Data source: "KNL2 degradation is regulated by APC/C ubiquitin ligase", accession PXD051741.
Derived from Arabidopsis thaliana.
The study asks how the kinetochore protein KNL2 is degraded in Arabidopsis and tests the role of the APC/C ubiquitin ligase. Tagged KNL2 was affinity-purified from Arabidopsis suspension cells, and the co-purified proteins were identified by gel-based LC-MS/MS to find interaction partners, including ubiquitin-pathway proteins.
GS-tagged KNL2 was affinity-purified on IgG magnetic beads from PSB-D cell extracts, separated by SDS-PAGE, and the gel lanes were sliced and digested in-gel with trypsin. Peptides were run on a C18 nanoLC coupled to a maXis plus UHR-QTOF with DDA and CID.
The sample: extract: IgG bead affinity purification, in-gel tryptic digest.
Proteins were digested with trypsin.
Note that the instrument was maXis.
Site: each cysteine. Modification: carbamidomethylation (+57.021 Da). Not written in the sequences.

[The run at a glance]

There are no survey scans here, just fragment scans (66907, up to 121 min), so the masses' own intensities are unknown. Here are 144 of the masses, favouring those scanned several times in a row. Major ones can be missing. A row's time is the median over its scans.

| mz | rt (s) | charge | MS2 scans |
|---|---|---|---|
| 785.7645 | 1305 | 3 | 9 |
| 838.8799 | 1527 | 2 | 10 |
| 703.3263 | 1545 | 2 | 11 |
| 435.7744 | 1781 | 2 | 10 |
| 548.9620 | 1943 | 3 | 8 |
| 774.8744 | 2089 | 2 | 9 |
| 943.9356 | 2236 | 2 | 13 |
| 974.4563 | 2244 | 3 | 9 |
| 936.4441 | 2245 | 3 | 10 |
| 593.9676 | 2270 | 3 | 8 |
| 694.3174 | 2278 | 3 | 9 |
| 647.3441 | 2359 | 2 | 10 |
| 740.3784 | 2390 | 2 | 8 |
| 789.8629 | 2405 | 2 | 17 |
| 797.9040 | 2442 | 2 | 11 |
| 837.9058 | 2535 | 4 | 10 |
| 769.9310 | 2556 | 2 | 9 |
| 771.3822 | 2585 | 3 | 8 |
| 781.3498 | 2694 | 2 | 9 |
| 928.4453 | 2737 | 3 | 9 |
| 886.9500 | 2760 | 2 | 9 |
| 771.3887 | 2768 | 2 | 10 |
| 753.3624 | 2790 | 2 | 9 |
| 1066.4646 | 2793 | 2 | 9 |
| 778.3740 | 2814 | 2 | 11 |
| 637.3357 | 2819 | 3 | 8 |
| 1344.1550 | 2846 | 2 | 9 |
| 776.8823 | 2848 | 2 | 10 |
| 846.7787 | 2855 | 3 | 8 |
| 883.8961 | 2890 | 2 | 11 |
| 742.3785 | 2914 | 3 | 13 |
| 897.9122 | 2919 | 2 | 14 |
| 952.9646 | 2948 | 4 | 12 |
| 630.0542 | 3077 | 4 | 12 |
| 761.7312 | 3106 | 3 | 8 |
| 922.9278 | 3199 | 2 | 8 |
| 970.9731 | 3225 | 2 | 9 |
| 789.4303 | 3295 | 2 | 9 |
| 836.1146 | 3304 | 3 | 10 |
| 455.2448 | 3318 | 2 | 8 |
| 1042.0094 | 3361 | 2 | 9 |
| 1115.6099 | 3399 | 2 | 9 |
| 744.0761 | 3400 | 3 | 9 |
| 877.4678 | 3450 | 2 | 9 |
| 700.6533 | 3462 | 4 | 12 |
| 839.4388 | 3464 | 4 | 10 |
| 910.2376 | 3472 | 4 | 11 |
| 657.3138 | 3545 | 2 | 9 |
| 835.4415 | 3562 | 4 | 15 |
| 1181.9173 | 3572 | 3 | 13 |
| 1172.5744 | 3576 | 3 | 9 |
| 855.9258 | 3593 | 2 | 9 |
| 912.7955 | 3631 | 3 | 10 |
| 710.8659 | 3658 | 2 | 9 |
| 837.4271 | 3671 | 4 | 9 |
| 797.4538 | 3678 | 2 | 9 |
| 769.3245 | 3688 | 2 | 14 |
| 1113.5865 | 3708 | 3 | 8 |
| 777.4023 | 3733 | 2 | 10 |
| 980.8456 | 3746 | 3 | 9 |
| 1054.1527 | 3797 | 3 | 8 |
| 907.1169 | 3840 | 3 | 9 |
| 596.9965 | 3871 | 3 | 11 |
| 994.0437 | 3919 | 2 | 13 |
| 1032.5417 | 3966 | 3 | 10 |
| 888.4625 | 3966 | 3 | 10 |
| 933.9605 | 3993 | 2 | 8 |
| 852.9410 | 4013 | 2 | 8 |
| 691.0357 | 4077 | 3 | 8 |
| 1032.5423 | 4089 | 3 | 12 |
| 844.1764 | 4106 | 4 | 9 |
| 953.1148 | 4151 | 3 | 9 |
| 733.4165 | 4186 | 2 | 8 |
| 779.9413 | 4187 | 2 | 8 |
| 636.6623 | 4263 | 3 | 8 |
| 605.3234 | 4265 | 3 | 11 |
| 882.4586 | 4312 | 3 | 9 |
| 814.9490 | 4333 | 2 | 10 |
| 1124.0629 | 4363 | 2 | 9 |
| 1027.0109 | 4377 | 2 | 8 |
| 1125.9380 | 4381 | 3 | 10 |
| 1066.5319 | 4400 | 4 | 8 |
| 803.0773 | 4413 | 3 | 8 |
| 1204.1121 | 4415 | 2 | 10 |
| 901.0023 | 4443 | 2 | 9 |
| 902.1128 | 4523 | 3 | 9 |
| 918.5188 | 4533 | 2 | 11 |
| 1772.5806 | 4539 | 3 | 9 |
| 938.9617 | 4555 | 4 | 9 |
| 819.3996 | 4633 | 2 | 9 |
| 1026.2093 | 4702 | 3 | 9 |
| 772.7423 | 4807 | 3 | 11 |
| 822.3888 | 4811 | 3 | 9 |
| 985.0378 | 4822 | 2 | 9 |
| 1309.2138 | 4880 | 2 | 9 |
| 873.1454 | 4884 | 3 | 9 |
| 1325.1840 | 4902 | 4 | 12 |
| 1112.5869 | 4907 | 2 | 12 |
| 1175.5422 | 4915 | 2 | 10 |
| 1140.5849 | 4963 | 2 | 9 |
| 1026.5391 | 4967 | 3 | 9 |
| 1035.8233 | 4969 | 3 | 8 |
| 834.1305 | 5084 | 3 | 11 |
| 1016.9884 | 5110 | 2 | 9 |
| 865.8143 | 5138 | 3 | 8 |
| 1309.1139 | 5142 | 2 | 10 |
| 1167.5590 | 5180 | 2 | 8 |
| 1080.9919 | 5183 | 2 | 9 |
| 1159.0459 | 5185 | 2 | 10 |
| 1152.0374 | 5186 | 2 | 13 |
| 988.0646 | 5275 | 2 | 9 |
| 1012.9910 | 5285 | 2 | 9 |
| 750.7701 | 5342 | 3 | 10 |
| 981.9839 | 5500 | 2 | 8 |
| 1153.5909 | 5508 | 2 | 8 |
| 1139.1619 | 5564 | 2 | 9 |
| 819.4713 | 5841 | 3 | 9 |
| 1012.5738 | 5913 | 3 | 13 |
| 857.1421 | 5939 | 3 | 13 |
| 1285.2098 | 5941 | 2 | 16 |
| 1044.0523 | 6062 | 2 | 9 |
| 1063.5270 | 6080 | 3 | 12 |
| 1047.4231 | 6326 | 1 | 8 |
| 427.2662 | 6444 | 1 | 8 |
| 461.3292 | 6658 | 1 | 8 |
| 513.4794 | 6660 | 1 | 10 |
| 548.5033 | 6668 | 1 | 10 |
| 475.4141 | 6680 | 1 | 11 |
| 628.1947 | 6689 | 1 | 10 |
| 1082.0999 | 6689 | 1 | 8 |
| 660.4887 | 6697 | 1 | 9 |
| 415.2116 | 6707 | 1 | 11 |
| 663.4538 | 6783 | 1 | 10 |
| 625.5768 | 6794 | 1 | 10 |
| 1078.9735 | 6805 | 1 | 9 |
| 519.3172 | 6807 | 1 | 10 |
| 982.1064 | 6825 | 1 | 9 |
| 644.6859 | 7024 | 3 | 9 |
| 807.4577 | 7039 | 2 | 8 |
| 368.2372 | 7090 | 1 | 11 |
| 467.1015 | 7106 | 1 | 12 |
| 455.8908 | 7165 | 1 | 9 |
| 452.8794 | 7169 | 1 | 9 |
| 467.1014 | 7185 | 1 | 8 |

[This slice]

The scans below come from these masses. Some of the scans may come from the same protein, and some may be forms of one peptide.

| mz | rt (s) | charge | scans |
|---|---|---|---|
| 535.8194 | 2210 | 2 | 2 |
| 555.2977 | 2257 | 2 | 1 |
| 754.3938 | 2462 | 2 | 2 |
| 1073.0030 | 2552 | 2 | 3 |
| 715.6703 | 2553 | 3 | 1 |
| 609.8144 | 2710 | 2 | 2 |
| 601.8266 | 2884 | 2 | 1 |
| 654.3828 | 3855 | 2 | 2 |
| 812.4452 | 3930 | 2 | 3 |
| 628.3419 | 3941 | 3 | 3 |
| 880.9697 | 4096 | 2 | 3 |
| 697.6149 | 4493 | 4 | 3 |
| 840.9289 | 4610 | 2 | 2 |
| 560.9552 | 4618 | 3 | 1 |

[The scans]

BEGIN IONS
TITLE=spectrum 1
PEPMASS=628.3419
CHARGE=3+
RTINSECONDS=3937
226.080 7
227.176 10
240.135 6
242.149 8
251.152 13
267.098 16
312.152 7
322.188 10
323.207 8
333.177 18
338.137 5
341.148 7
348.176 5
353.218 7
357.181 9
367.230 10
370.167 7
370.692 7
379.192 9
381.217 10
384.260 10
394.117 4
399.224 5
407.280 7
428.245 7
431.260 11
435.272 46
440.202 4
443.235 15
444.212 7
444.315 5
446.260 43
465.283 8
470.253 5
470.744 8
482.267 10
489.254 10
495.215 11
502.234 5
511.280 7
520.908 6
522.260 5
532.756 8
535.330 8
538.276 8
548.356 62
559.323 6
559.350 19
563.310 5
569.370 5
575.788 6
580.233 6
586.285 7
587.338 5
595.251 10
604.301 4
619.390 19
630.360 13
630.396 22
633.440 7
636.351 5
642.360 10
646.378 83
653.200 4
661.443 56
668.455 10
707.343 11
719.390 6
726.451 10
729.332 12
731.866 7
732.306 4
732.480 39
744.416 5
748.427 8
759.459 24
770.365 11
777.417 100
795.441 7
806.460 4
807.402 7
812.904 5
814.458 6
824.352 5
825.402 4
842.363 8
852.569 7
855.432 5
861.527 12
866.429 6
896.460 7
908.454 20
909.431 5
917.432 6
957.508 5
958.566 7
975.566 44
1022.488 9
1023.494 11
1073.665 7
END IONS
Possible peptides:
* LHALILAENMMSILGEK (prob. 0.99)
Ion assignments:
| m/z | ion |
|---|---|
| 227.176 | int LI |
| 251.152 | b2 |
| 322.188 | b3 |
| 333.177 | y3 |
| 407.280 | a4 |
| 428.245 | y4-H2O |
| 431.260 | b8^2 |
| 435.272 | b4 |
| 446.260 | y4 |
| 548.356 | b5 |
| 559.350 | y5 |
| 646.378 | y6 |
| 661.443 | b6 |
| 719.390 | b13^2 |
| 732.480 | b7 |
| 777.417 | y7 |
| 795.441 | b15-H2O^2 |
| 861.527 | b8 |
| 908.454 | y8 |
| 975.566 | b9 |
| 1022.488 | y9 |
| 1023.494 | y9 isotope |

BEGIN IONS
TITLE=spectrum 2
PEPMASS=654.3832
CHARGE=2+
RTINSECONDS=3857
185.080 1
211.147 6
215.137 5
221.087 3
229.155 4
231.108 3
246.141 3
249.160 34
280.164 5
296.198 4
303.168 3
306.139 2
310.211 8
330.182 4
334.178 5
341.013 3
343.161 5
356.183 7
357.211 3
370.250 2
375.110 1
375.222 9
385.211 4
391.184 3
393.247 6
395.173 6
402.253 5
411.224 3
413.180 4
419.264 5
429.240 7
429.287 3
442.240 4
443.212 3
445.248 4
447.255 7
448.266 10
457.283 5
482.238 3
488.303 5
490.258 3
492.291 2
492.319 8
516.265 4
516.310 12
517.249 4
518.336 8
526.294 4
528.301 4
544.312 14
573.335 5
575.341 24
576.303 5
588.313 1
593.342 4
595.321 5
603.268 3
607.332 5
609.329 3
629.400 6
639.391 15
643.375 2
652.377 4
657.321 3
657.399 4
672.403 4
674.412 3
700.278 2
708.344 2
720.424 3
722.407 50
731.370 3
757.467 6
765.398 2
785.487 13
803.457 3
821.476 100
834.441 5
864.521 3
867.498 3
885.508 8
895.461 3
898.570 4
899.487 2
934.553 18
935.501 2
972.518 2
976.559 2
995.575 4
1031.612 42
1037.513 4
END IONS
Possible peptides:
* YLPIVFSLVEK (prob. 0.99)
Ion assignments:
| m/z | ion |
|---|---|
| 249.160 | a2 |
| 310.211 | int PIV |
| 334.178 | int VFS |
| 357.211 | y3-H2O |
| 375.222 | y3 |
| 457.283 | int PIVF |
| 488.303 | y4 |
| 516.310 | y9^2 |
| 544.312 | int PIVFS |
| 575.341 | y5 |
| 657.399 | int PIVFSL |
| 722.407 | y6 |
| 803.457 | y7-H2O |
| 821.476 | y7 |
| 934.553 | y8 |
| 1031.612 | y9 |

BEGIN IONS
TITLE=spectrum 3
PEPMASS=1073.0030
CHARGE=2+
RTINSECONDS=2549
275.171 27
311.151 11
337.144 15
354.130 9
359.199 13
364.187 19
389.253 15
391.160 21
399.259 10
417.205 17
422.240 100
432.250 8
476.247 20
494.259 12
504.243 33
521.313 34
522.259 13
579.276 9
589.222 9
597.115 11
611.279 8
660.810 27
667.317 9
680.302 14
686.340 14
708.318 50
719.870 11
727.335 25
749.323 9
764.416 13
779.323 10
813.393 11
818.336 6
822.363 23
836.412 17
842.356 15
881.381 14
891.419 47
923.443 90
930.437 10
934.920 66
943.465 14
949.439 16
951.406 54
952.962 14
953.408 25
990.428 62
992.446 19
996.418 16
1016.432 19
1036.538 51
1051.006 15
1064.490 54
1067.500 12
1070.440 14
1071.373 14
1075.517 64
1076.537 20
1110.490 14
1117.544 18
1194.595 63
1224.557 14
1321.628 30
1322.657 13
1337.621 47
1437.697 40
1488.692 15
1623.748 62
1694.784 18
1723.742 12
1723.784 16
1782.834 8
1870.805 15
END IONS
Possible peptides:
* YISSAGENEGTLSDEAVFQK (prob. 0.99)
Ion assignments:
| m/z | ion |
|---|---|
| 275.171 | y2 |
| 364.187 | b3 |
| 422.240 | y3 |
| 494.259 | a5 |
| 504.243 | b5-H2O |
| 521.313 | y4 |
| 522.259 | b5 |
| 579.276 | b6 |
| 708.318 | b7 |
| 822.363 | b8 |
| 836.412 | y7 |
| 891.419 | y17^2 |
| 923.443 | y8 |
| 934.920 | y18^2 |
| 951.406 | b9 |
| 990.428 | b10-H2O |
| 1036.538 | y9 |
| 1064.490 | p-NH3^2 |
| 1194.595 | y11 |
| 1437.697 | y13 |
| 1623.748 | y15 |
| 1694.784 | y16 |
| 1723.784 | b17 |
| 1870.805 | b18 |

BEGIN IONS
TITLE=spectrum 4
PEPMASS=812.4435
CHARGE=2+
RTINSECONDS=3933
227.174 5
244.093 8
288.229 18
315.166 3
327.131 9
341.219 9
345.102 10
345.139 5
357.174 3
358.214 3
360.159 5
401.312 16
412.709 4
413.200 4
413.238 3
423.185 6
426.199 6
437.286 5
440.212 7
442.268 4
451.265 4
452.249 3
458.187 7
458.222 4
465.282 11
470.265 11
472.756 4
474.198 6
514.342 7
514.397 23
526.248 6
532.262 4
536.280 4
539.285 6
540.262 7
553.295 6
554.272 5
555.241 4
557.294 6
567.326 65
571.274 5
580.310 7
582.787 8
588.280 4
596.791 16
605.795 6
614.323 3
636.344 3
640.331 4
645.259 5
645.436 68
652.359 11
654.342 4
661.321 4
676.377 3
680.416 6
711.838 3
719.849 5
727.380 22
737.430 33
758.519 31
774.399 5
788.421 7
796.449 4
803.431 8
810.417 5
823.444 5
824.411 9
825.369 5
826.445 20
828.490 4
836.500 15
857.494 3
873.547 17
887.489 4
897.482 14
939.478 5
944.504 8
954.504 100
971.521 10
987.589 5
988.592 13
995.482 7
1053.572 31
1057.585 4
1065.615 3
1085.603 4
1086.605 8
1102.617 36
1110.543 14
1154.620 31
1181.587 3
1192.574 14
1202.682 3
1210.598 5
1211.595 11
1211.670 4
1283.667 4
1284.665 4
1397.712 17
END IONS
Possible peptides:
* ILNETVGAVFEYLR (prob. 0.99)
Ion assignments:
| m/z | ion |
|---|---|
| 227.174 | b2 |
| 327.131 | int NET-H2O |
| 341.219 | b3 |
| 345.139 | int NET |
| 357.174 | int LNE |
| 442.268 | a4 |
| 451.265 | y3 |
| 452.249 | b4-H2O |
| 458.222 | int LNET |
| 470.265 | b4 |
| 553.295 | b5-H2O |
| 580.310 | y4 |
| 652.359 | b6-H2O |
| 727.380 | y5 |
| 803.431 | p-H2O^2 |
| 826.445 | y6 |
| 897.482 | y7 |
| 954.504 | y8 |
| 1053.572 | y9 |
| 1154.620 | y10 |
| 1283.667 | y11 |
| 1284.665 | y11 isotope |
| 1397.712 | y12 |

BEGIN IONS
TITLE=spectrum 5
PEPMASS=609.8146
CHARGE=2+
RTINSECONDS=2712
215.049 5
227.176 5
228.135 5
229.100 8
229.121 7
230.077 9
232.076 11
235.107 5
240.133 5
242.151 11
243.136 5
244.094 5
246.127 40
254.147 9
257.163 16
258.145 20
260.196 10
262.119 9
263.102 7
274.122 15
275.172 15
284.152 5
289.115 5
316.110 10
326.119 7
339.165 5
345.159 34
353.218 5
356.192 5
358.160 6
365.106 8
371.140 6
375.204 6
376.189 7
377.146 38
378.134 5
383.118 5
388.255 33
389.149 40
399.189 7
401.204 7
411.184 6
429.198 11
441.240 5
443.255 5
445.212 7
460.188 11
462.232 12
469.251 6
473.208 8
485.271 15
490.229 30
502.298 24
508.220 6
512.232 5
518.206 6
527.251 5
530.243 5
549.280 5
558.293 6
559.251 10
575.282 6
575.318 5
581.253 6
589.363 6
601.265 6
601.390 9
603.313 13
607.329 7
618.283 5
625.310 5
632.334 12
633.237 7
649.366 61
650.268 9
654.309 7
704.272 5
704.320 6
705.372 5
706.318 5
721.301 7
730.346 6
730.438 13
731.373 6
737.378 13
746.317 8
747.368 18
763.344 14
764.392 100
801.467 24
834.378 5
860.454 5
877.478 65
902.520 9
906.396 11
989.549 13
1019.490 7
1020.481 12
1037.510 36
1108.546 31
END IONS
Possible peptides:
* DNSTAEDILLK (prob. 0.90)
Ion assignments:
| m/z | ion |
|---|---|
| 230.077 | b2 |
| 260.196 | y2 |
| 289.115 | a3 |
| 601.390 | y5 |
| 730.438 | y6 |
| 801.467 | y7 |
| 902.520 | y8 |
| 989.549 | y9 |

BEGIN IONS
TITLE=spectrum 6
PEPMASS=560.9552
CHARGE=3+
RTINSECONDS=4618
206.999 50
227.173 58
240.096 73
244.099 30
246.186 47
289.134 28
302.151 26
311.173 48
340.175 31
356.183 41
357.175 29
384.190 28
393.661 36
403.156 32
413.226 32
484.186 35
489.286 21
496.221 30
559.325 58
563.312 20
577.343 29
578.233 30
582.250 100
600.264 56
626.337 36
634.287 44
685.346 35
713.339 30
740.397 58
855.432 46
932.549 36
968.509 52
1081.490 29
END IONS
Possible peptides:
* EQVQDLLDYMLSVK (prob. 0.99)
Ion assignments:
| m/z | ion |
|---|---|
| 240.096 | b2-H2O |
| 246.186 | y2 |
| 357.175 | b3 |
| 559.325 | y5-H2O |
| 577.343 | y5 |
| 582.250 | b5-H2O |
| 600.264 | b5 |
| 713.339 | b6 |
| 740.397 | y6 |
| 855.432 | y7 |
| 968.509 | y8 |

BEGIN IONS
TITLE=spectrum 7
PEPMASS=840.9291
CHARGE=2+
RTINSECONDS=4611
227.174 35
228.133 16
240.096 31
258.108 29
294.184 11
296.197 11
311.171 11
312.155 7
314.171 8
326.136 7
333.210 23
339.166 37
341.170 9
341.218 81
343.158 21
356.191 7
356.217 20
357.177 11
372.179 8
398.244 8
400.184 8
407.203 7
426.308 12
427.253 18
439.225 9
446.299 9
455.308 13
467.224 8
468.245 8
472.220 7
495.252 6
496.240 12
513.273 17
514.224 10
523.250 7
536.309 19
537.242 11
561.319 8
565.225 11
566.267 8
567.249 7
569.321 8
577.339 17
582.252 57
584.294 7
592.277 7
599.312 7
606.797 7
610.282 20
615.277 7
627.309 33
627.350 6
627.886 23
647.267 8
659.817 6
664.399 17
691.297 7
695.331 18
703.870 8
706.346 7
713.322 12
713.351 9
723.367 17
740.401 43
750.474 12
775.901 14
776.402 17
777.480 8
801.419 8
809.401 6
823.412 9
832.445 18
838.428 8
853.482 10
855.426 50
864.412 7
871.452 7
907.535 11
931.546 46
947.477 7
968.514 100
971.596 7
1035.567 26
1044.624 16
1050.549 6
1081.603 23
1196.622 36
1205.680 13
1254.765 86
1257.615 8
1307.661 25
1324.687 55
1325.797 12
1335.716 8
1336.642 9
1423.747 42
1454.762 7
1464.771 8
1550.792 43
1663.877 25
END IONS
The same neutral mass as scan 6, at another charge and at about the same time. Shared peaks include that scan's b3, b6, y5, y6, y7 and y8.
Possible peptides:
* EQVQDLLDYMLSVK (prob. 0.99)
Ion assignments:
| m/z | ion |
|---|---|
| 240.096 | b2-H2O |
| 258.108 | b2 |
| 333.210 | y3 |
| 339.166 | b3-H2O |
| 356.191 | int QVQ |
| 357.177 | b3 |
| 446.299 | y4 |
| 467.224 | b4-H2O |
| 577.339 | y5 |
| 582.252 | b5-H2O |
| 695.331 | b6-H2O |
| 703.870 | y12-NH3^2 |
| 713.351 | b6 |
| 723.367 | y6-NH3 |
| 740.401 | y6 |
| 776.402 | y13^2 |
| 809.401 | b7-NH3 |
| 855.426 | y7 |
| 968.514 | y8 |
| 1081.603 | y9 |
| 1196.622 | y10 |
| 1307.661 | y11-NH3 |
| 1324.687 | y11 |
| 1423.747 | y12 |

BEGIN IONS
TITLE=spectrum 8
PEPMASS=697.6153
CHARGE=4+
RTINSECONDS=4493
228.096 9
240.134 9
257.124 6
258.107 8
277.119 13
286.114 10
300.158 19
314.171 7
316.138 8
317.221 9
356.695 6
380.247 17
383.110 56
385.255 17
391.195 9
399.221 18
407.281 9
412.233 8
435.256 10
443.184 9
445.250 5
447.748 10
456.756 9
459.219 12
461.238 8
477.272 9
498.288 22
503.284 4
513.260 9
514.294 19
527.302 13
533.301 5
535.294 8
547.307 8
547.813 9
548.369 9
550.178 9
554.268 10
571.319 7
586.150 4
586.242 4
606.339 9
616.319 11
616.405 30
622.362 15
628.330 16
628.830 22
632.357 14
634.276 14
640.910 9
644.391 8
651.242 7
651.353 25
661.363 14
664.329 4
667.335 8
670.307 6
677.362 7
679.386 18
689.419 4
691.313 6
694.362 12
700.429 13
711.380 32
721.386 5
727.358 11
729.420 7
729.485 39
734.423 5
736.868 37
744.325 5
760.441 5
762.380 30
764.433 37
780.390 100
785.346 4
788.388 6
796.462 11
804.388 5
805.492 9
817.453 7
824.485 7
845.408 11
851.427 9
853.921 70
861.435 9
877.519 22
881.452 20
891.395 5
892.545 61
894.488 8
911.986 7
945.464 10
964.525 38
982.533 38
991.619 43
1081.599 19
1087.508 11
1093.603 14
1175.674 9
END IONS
Possible peptides:
* FEALHLLSAVFSSEYSELLHEPLR (prob. 0.99)
Ion assignments:
| m/z | ion |
|---|---|
| 277.119 | b2 |
| 314.171 | int EAL |
| 385.255 | y3 |
| 461.238 | b4 |
| 514.294 | y4 |
| 547.307 | y9^2 |
| 547.813 | y9^2 isotope |
| 628.830 | y10^2 |
| 651.353 | y5 |
| 711.380 | b6 |
| 736.868 | y12^2 |
| 764.433 | y6 |
| 780.390 | y13^2 |
| 845.408 | y14-NH3^2 |
| 853.921 | y14^2 |
| 877.519 | y7 |
| 964.525 | b9-H2O |
| 982.533 | b9 |
| 1081.599 | b10 |
| 1093.603 | y9 |

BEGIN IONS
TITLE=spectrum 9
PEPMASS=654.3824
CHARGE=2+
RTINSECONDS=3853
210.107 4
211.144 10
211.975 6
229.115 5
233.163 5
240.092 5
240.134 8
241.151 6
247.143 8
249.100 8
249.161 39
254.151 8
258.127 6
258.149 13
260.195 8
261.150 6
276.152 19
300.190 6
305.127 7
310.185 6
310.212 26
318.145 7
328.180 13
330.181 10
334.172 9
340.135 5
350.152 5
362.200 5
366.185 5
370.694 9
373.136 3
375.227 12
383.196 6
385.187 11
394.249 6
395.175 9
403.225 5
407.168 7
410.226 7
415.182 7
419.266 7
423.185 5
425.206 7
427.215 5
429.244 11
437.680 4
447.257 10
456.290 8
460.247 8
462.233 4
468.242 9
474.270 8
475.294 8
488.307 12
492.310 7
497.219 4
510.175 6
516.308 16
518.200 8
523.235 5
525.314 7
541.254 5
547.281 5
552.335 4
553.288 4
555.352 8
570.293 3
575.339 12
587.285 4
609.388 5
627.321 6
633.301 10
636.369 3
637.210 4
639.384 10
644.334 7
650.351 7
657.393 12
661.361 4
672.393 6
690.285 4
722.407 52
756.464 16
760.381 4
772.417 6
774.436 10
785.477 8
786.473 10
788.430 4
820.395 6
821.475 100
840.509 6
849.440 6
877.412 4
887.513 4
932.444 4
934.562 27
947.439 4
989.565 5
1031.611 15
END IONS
The same precursor as scan 2 and at about the same time. Shared peaks include scan 2's y3, y4, y5, y6, y7, y8, y9 and y9^2.
Possible peptides:
* YLPIVFSLVEK (prob. 0.99)
Ion assignments:
| m/z | ion |
|---|---|
| 249.161 | a2 |
| 276.152 | y2 |
| 300.190 | int SLV |
| 310.212 | int PIV |
| 375.227 | y3 |
| 447.257 | int IVFS |
| 488.307 | y4 |
| 516.308 | y9^2 |
| 575.339 | y5 |
| 657.393 | int PIVFSL |
| 722.407 | y6 |
| 821.475 | y7 |
| 934.562 | y8 |
| 1031.611 | y9 |

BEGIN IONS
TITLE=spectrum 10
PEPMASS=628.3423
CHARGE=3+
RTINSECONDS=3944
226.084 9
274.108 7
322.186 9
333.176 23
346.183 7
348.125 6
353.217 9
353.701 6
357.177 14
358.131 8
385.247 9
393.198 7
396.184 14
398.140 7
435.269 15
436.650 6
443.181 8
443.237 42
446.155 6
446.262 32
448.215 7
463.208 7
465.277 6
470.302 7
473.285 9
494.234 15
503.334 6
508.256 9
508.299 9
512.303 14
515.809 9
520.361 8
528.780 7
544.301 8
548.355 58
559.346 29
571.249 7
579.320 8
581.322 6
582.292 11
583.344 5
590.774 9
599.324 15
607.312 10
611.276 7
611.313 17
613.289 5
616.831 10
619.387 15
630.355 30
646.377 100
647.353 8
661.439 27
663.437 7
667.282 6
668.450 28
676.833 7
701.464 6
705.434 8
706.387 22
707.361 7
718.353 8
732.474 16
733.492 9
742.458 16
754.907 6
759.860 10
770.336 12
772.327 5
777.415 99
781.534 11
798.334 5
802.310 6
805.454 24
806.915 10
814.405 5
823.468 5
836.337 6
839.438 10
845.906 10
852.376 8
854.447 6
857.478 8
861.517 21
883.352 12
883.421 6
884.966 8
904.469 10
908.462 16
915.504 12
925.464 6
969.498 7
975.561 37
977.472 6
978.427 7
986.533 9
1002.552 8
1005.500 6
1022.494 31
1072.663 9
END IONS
Same precursor as scan 1 and at about the same time. Recurring here: scan 1's b9, y3, y4, y5, y6, y7, y8 and y9.
Possible peptides:
* LHALILAENMMSILGEK (prob. 0.99)
Ion assignments:
| m/z | ion |
|---|---|
| 322.186 | b3 |
| 333.176 | y3 |
| 435.269 | b4 |
| 446.262 | y4 |
| 520.361 | a5 |
| 548.355 | b5 |
| 559.346 | y5 |
| 646.377 | y6 |
| 661.439 | b6 |
| 732.474 | b7 |
| 777.415 | y7 |
| 861.517 | b8 |
| 908.462 | y8 |
| 975.561 | b9 |
| 1022.494 | y9 |

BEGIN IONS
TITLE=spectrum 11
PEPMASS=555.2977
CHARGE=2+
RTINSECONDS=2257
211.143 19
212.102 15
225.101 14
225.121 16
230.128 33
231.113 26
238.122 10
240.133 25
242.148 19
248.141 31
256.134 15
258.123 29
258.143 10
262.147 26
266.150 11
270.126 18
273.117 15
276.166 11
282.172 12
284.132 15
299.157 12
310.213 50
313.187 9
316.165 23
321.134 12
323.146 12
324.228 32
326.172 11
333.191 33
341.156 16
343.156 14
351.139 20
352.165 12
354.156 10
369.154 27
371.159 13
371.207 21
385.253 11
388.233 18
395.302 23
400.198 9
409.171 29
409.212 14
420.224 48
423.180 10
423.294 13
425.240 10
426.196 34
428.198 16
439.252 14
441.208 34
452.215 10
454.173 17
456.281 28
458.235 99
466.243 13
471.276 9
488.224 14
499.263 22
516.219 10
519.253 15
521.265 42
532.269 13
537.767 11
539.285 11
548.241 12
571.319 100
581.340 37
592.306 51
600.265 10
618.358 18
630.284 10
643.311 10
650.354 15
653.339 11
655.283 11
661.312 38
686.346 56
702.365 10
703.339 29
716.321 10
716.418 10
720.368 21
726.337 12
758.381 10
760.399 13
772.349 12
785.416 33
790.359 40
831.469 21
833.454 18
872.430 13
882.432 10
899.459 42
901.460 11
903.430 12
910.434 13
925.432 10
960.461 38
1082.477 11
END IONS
Possible peptides:
* LPNVDIPADR (prob. 0.90)
Ion assignments:
| m/z | ion |
|---|---|
| 211.143 | b2 |
| 273.117 | y2-NH3 |
| 326.172 | int DIP |
| 425.240 | int VDIP |
| 426.196 | int PNVD |
| 441.208 | y4-NH3 |
| 458.235 | y4 |
| 521.265 | b5-H2O |
| 539.285 | b5 |
| 571.319 | y5 |
| 686.346 | y6 |
| 785.416 | y7 |
| 882.432 | y8-NH3 |
| 899.459 | y8 |

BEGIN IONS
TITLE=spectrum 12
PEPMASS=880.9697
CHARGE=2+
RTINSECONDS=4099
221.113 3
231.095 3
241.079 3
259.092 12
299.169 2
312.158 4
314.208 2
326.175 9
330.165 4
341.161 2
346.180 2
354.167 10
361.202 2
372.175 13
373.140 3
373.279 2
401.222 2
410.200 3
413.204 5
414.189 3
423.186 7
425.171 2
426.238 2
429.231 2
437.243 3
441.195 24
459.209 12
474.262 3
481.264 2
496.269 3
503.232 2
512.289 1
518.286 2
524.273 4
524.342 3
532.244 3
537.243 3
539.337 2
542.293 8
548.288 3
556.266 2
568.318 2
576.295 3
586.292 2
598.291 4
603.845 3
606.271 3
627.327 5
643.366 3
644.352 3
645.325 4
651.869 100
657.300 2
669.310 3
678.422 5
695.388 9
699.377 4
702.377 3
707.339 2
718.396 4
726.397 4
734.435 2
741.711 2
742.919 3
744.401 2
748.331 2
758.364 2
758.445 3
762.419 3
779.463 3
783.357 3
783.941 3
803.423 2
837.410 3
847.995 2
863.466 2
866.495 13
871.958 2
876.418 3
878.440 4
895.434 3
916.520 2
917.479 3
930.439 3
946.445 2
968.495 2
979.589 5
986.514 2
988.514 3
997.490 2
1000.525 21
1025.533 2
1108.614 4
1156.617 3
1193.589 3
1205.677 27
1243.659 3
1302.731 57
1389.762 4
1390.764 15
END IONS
Possible peptides:
* EEISPPEISTFASLLK (prob. 0.99)
Ion assignments:
| m/z | ion |
|---|---|
| 231.095 | a2 |
| 241.079 | b2-H2O |
| 259.092 | b2 |
| 312.158 | int EIS-H2O |
| 314.208 | int SLL |
| 330.165 | int EIS |
| 354.167 | b3-H2O |
| 372.175 | b3 |
| 373.279 | y3 |
| 437.243 | int PPEI |
| 441.195 | b4-H2O |
| 459.209 | b4 |
| 524.273 | int PPEIS |
| 556.266 | b5 |
| 643.366 | y12-NH3^2 |
| 651.869 | y12^2 |
| 678.422 | y6 |
| 695.388 | y13^2 |
| 742.919 | y14-H2O^2 |
| 779.463 | y7 |
| 866.495 | y8 |
| 871.958 | p-H2O^2 |
| 895.434 | b8 |
| 979.589 | y9 |
| 1108.614 | y10 |
| 1205.677 | y11 |
| 1302.731 | y12 |
| 1389.762 | y13 |
Probably mixed in: TMLDALIPASQVLEEK/2 at m/z 879.47, with b3 346.180, y4 518.286, b5 532.244, b6 645.325, y9 1000.525

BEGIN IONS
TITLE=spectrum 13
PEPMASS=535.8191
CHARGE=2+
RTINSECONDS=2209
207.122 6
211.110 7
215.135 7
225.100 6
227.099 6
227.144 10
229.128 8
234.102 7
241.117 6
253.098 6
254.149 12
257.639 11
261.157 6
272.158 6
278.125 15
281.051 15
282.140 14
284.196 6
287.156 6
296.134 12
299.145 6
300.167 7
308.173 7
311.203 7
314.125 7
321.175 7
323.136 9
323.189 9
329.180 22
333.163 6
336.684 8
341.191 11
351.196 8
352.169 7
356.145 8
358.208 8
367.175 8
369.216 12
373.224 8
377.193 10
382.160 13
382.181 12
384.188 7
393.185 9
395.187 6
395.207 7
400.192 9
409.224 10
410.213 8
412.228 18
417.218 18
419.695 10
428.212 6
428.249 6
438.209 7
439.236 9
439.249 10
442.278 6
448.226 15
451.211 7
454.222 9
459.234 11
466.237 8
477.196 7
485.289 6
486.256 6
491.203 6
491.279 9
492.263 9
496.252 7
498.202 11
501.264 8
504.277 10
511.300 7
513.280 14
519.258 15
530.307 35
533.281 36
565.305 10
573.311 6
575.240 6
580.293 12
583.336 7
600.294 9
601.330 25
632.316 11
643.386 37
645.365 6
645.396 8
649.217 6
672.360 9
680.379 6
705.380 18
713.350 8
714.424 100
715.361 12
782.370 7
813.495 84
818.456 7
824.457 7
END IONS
Possible peptides:
* TGVVAILQNR (prob. 0.99)
Ion assignments:
| m/z | ion |
|---|---|
| 284.196 | int VAI |
| 400.192 | y3-NH3 |
| 417.218 | y3 |
| 428.249 | b5 |
| 485.289 | y9^2 |
| 513.280 | y4-NH3 |
| 530.307 | y4 |
| 643.386 | y5 |
| 714.424 | y6 |
| 813.495 | y7 |

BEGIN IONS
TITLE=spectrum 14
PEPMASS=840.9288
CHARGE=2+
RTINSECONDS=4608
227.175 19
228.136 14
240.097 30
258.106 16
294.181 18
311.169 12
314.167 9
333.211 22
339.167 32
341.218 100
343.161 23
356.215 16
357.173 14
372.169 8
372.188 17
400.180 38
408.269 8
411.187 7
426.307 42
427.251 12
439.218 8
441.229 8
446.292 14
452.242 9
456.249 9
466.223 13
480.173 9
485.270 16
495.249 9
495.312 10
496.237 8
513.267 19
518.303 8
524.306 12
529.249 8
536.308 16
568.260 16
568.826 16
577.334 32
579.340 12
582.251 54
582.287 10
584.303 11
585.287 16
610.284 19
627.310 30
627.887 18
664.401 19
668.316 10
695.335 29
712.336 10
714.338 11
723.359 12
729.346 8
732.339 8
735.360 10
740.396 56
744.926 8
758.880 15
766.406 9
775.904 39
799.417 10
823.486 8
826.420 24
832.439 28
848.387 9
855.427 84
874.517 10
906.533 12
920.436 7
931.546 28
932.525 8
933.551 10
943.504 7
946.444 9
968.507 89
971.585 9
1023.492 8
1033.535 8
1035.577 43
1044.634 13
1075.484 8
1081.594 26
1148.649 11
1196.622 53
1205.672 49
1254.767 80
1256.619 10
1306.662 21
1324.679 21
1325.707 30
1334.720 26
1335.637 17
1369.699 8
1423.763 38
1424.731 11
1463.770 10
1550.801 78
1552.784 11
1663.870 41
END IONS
The same precursor as scan 7 and at about the same time. Recurring here: that scan's y5, y6, y7, y8, y9, y10, y11 and y12.
Possible peptides:
* EQVQDLLDYMLSVK (prob. 0.99)
Ion assignments:
| m/z | ion |
|---|---|
| 240.097 | b2-H2O |
| 258.106 | b2 |
| 333.211 | y3 |
| 339.167 | b3-H2O |
| 343.161 | int VQD |
| 357.173 | b3 |
| 446.292 | y4 |
| 577.334 | y5 |
| 582.251 | b5-H2O |
| 695.335 | b6-H2O |
| 723.359 | y6-NH3 |
| 740.396 | y6 |
| 826.420 | b7 |
| 855.427 | y7 |
| 968.507 | y8 |
| 1081.594 | y9 |
| 1196.622 | y10 |
| 1306.662 | y11-H2O |
| 1324.679 | y11 |
| 1423.763 | y12 |

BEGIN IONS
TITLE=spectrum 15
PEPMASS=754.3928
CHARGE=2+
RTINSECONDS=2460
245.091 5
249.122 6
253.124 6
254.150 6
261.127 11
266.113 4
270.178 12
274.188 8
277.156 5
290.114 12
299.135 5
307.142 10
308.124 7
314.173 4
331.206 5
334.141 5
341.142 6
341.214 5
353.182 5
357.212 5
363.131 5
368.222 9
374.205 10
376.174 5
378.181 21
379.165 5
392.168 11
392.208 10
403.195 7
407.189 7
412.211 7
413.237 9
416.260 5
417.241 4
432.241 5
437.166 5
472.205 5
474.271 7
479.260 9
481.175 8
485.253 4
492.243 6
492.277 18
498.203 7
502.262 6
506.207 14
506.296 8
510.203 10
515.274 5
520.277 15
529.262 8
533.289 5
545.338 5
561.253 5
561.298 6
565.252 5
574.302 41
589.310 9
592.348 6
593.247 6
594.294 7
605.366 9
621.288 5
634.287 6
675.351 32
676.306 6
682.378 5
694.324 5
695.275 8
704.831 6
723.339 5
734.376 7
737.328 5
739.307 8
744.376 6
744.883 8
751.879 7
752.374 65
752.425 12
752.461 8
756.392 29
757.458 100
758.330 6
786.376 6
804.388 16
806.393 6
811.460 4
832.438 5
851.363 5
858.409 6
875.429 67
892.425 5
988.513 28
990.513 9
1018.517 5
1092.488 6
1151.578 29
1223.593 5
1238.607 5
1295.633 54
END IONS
Possible peptides:
* VIGSYLAETPVACK (prob. 0.99)
Ion assignments:
| m/z | ion |
|---|---|
| 270.178 | b3 |
| 290.114 | y2-NH3 |
| 307.142 | y2 |
| 308.124 | int GSY |
| 314.173 | int LAE |
| 357.212 | b4 |
| 378.181 | y3 |
| 502.262 | b5-H2O |
| 520.277 | b5 |
| 574.302 | y5 |
| 675.351 | y6 |
| 786.376 | y7-H2O |
| 804.388 | y7 |
| 858.409 | y8-NH3 |
| 875.429 | y8 |
| 988.513 | y9 |
| 1151.578 | y10 |
| 1238.607 | y11 |
| 1295.633 | y12 |

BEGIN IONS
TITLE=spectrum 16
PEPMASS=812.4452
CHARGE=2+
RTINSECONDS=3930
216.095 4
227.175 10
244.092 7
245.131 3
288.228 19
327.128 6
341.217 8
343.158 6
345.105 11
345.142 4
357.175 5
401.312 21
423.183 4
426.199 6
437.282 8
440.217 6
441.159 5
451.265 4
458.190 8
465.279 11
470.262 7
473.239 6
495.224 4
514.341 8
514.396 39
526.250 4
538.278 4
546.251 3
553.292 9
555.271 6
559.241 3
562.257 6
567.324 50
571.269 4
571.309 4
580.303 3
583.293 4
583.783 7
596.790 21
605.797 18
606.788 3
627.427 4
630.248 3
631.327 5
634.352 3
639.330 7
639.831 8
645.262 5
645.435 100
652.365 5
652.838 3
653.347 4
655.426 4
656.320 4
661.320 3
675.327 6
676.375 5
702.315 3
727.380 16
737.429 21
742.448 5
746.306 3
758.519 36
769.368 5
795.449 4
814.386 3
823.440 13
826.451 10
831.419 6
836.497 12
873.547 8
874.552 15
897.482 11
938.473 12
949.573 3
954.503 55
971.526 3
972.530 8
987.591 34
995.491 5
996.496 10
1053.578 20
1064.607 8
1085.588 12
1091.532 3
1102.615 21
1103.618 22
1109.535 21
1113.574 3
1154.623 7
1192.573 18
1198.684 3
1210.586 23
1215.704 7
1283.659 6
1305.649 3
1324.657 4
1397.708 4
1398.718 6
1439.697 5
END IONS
The same precursor as scan 4 and at about the same time. The peaks in common include that scan's y5, y6, y7, y8, y9, y10, y11 and y12.
Possible peptides:
* ILNETVGAVFEYLR (prob. 0.90)
Ion assignments:
| m/z | ion |
|---|---|
| 227.175 | b2 |
| 341.217 | b3 |
| 451.265 | y3 |
| 470.262 | b4 |
| 553.292 | b5-H2O |
| 571.309 | b5 |
| 580.303 | y4 |
| 652.365 | b6-H2O |
| 653.347 | b6-NH3 |
| 727.380 | y5 |
| 826.451 | y6 |
| 897.482 | y7 |
| 954.503 | y8 |
| 1053.578 | y9 |
| 1154.623 | y10 |
| 1283.659 | y11 |
| 1397.708 | y12 |
| 1398.718 | y12 isotope |

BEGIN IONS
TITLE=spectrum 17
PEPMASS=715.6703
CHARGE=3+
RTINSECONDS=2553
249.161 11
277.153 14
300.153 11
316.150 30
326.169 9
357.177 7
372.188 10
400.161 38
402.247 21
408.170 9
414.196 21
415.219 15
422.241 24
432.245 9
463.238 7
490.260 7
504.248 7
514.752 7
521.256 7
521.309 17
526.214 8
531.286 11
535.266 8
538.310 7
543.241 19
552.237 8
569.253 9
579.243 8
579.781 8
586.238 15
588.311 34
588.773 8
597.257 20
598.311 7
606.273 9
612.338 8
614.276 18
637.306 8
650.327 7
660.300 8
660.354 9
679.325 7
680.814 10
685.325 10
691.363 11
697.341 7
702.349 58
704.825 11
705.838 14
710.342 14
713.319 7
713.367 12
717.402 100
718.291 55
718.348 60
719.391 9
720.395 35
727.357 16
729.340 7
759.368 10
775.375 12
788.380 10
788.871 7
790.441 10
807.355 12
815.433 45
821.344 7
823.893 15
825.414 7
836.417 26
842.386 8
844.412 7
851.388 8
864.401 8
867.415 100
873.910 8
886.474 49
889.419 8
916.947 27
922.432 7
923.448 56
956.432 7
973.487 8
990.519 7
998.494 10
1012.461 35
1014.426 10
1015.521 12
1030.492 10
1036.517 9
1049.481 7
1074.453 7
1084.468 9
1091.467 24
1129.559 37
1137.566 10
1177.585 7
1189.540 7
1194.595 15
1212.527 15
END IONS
The same neutral mass as scan 3, at another charge and at about the same time. Recurring here: scan 3's y3, y4, y7, y8, y9 and y11.
Possible peptides:
* YISSAGENEGTLSDEAVFQK (prob. 0.90)
Ion assignments:
| m/z | ion |
|---|---|
| 249.161 | a2 |
| 277.153 | b2 |
| 422.241 | y3 |
| 504.248 | b5-H2O |
| 521.309 | y4 |
| 710.342 | y13-H2O^2 |
| 836.417 | y7 |
| 923.448 | y8 |
| 1036.517 | y9 |
| 1091.467 | b11-H2O |
| 1137.566 | y10 |
| 1177.585 | y11-NH3 |
| 1194.595 | y11 |
Probably mixed in: DALNEALNGEVQR/2 at m/z 714.86, with b3 300.153, y3 402.247, b4 414.196, y4 531.286, b5 543.241, y5 588.311, b6 614.276, y6 702.349, b7 727.357, y7 815.433, y8 886.474, y9 1015.521, y10 1129.559

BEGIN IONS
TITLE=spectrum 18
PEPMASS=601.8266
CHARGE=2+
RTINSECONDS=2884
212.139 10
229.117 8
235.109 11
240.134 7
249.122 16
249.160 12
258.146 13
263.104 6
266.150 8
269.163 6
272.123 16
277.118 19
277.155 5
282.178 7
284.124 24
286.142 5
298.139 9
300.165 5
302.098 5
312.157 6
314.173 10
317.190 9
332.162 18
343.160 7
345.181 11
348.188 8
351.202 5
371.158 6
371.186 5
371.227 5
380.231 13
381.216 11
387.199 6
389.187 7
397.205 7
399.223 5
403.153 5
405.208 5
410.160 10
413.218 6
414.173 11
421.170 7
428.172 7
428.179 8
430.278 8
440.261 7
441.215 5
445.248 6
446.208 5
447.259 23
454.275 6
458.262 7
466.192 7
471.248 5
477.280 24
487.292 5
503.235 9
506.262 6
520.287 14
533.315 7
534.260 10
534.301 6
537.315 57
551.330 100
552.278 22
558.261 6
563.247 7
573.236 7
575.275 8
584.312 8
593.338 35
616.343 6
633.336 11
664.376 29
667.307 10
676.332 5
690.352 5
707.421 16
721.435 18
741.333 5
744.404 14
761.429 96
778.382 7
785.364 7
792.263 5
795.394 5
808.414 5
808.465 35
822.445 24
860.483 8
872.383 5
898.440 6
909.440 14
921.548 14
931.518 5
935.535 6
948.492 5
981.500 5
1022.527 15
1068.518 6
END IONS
Possible peptides:
* GDVAVVECLIK (prob. 0.90)
Ion assignments:
| m/z | ion |
|---|---|
| 272.123 | b3 |
| 343.160 | b4 |
| 381.216 | y6^2 |
| 533.315 | y4 |
| 744.404 | y6-NH3 |
| 761.429 | y6 |
| 860.483 | y7 |
| 931.518 | y8 |
Probably mixed in: LGEDFSELNKDFTER/3 at m/z 600.62, with y3 405.208, y4 552.278, y6 795.394, y7 909.440, y8 1022.527

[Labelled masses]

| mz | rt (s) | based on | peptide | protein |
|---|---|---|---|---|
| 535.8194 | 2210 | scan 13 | TGVVAILQNR | Neurochondrin family protein (A0A654FUU3) |
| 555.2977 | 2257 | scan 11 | LPNVDIPADR | Neurochondrin family protein (A0A654FUU3) |
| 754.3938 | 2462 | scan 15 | VIGSYLAETPVACK | Neurochondrin family protein (A0A654FUU3) |
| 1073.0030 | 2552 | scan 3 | YISSAGENEGTLSDEAVFQK | Neurochondrin family protein (A0A654FUU3) |
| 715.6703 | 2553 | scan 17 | YISSAGENEGTLSDEAVFQK | Neurochondrin family protein (A0A654FUU3) |
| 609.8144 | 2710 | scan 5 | DNSTAEDILLK | Neurochondrin family protein (A0A654FUU3) |
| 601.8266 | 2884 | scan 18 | GDVAVVECLIK | Neurochondrin family protein (A0A654FUU3) |
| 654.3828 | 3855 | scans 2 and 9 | YLPIVFSLVEK | Neurochondrin family protein (A0A654FUU3) |
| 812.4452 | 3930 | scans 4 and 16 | ILNETVGAVFEYLR | Neurochondrin family protein (A0A654FUU3) |
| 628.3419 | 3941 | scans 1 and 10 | LHALILAENMMSILGEK | Neurochondrin family protein (A0A654FUU3) |
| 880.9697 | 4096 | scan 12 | EEISPPEISTFASLLK | Neurochondrin family protein (A0A654FUU3) |
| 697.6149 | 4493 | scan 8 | FEALHLLSAVFSSEYSELLHEPLR | Neurochondrin family protein (A0A654FUU3) |
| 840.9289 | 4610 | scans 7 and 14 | EQVQDLLDYMLSVK | Neurochondrin family protein (A0A654FUU3) |
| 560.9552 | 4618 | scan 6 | EQVQDLLDYMLSVK | Neurochondrin family protein (A0A654FUU3) |

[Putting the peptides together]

- Scans 1, 2, 3, 4, 5, 6, 7, 8, 9, 10, 11, 12, 13, 14, 15, 16, 17 and 18: 12 peptides of Neurochondrin family protein (At4g32050, A0A654FUU3). These scans cover residues 213-236, 249-258, 265-281, 289-298, 328-338, 341-351, 355-374, 378-391, 410-437, 473-483 and 513-528 of its 618 residues.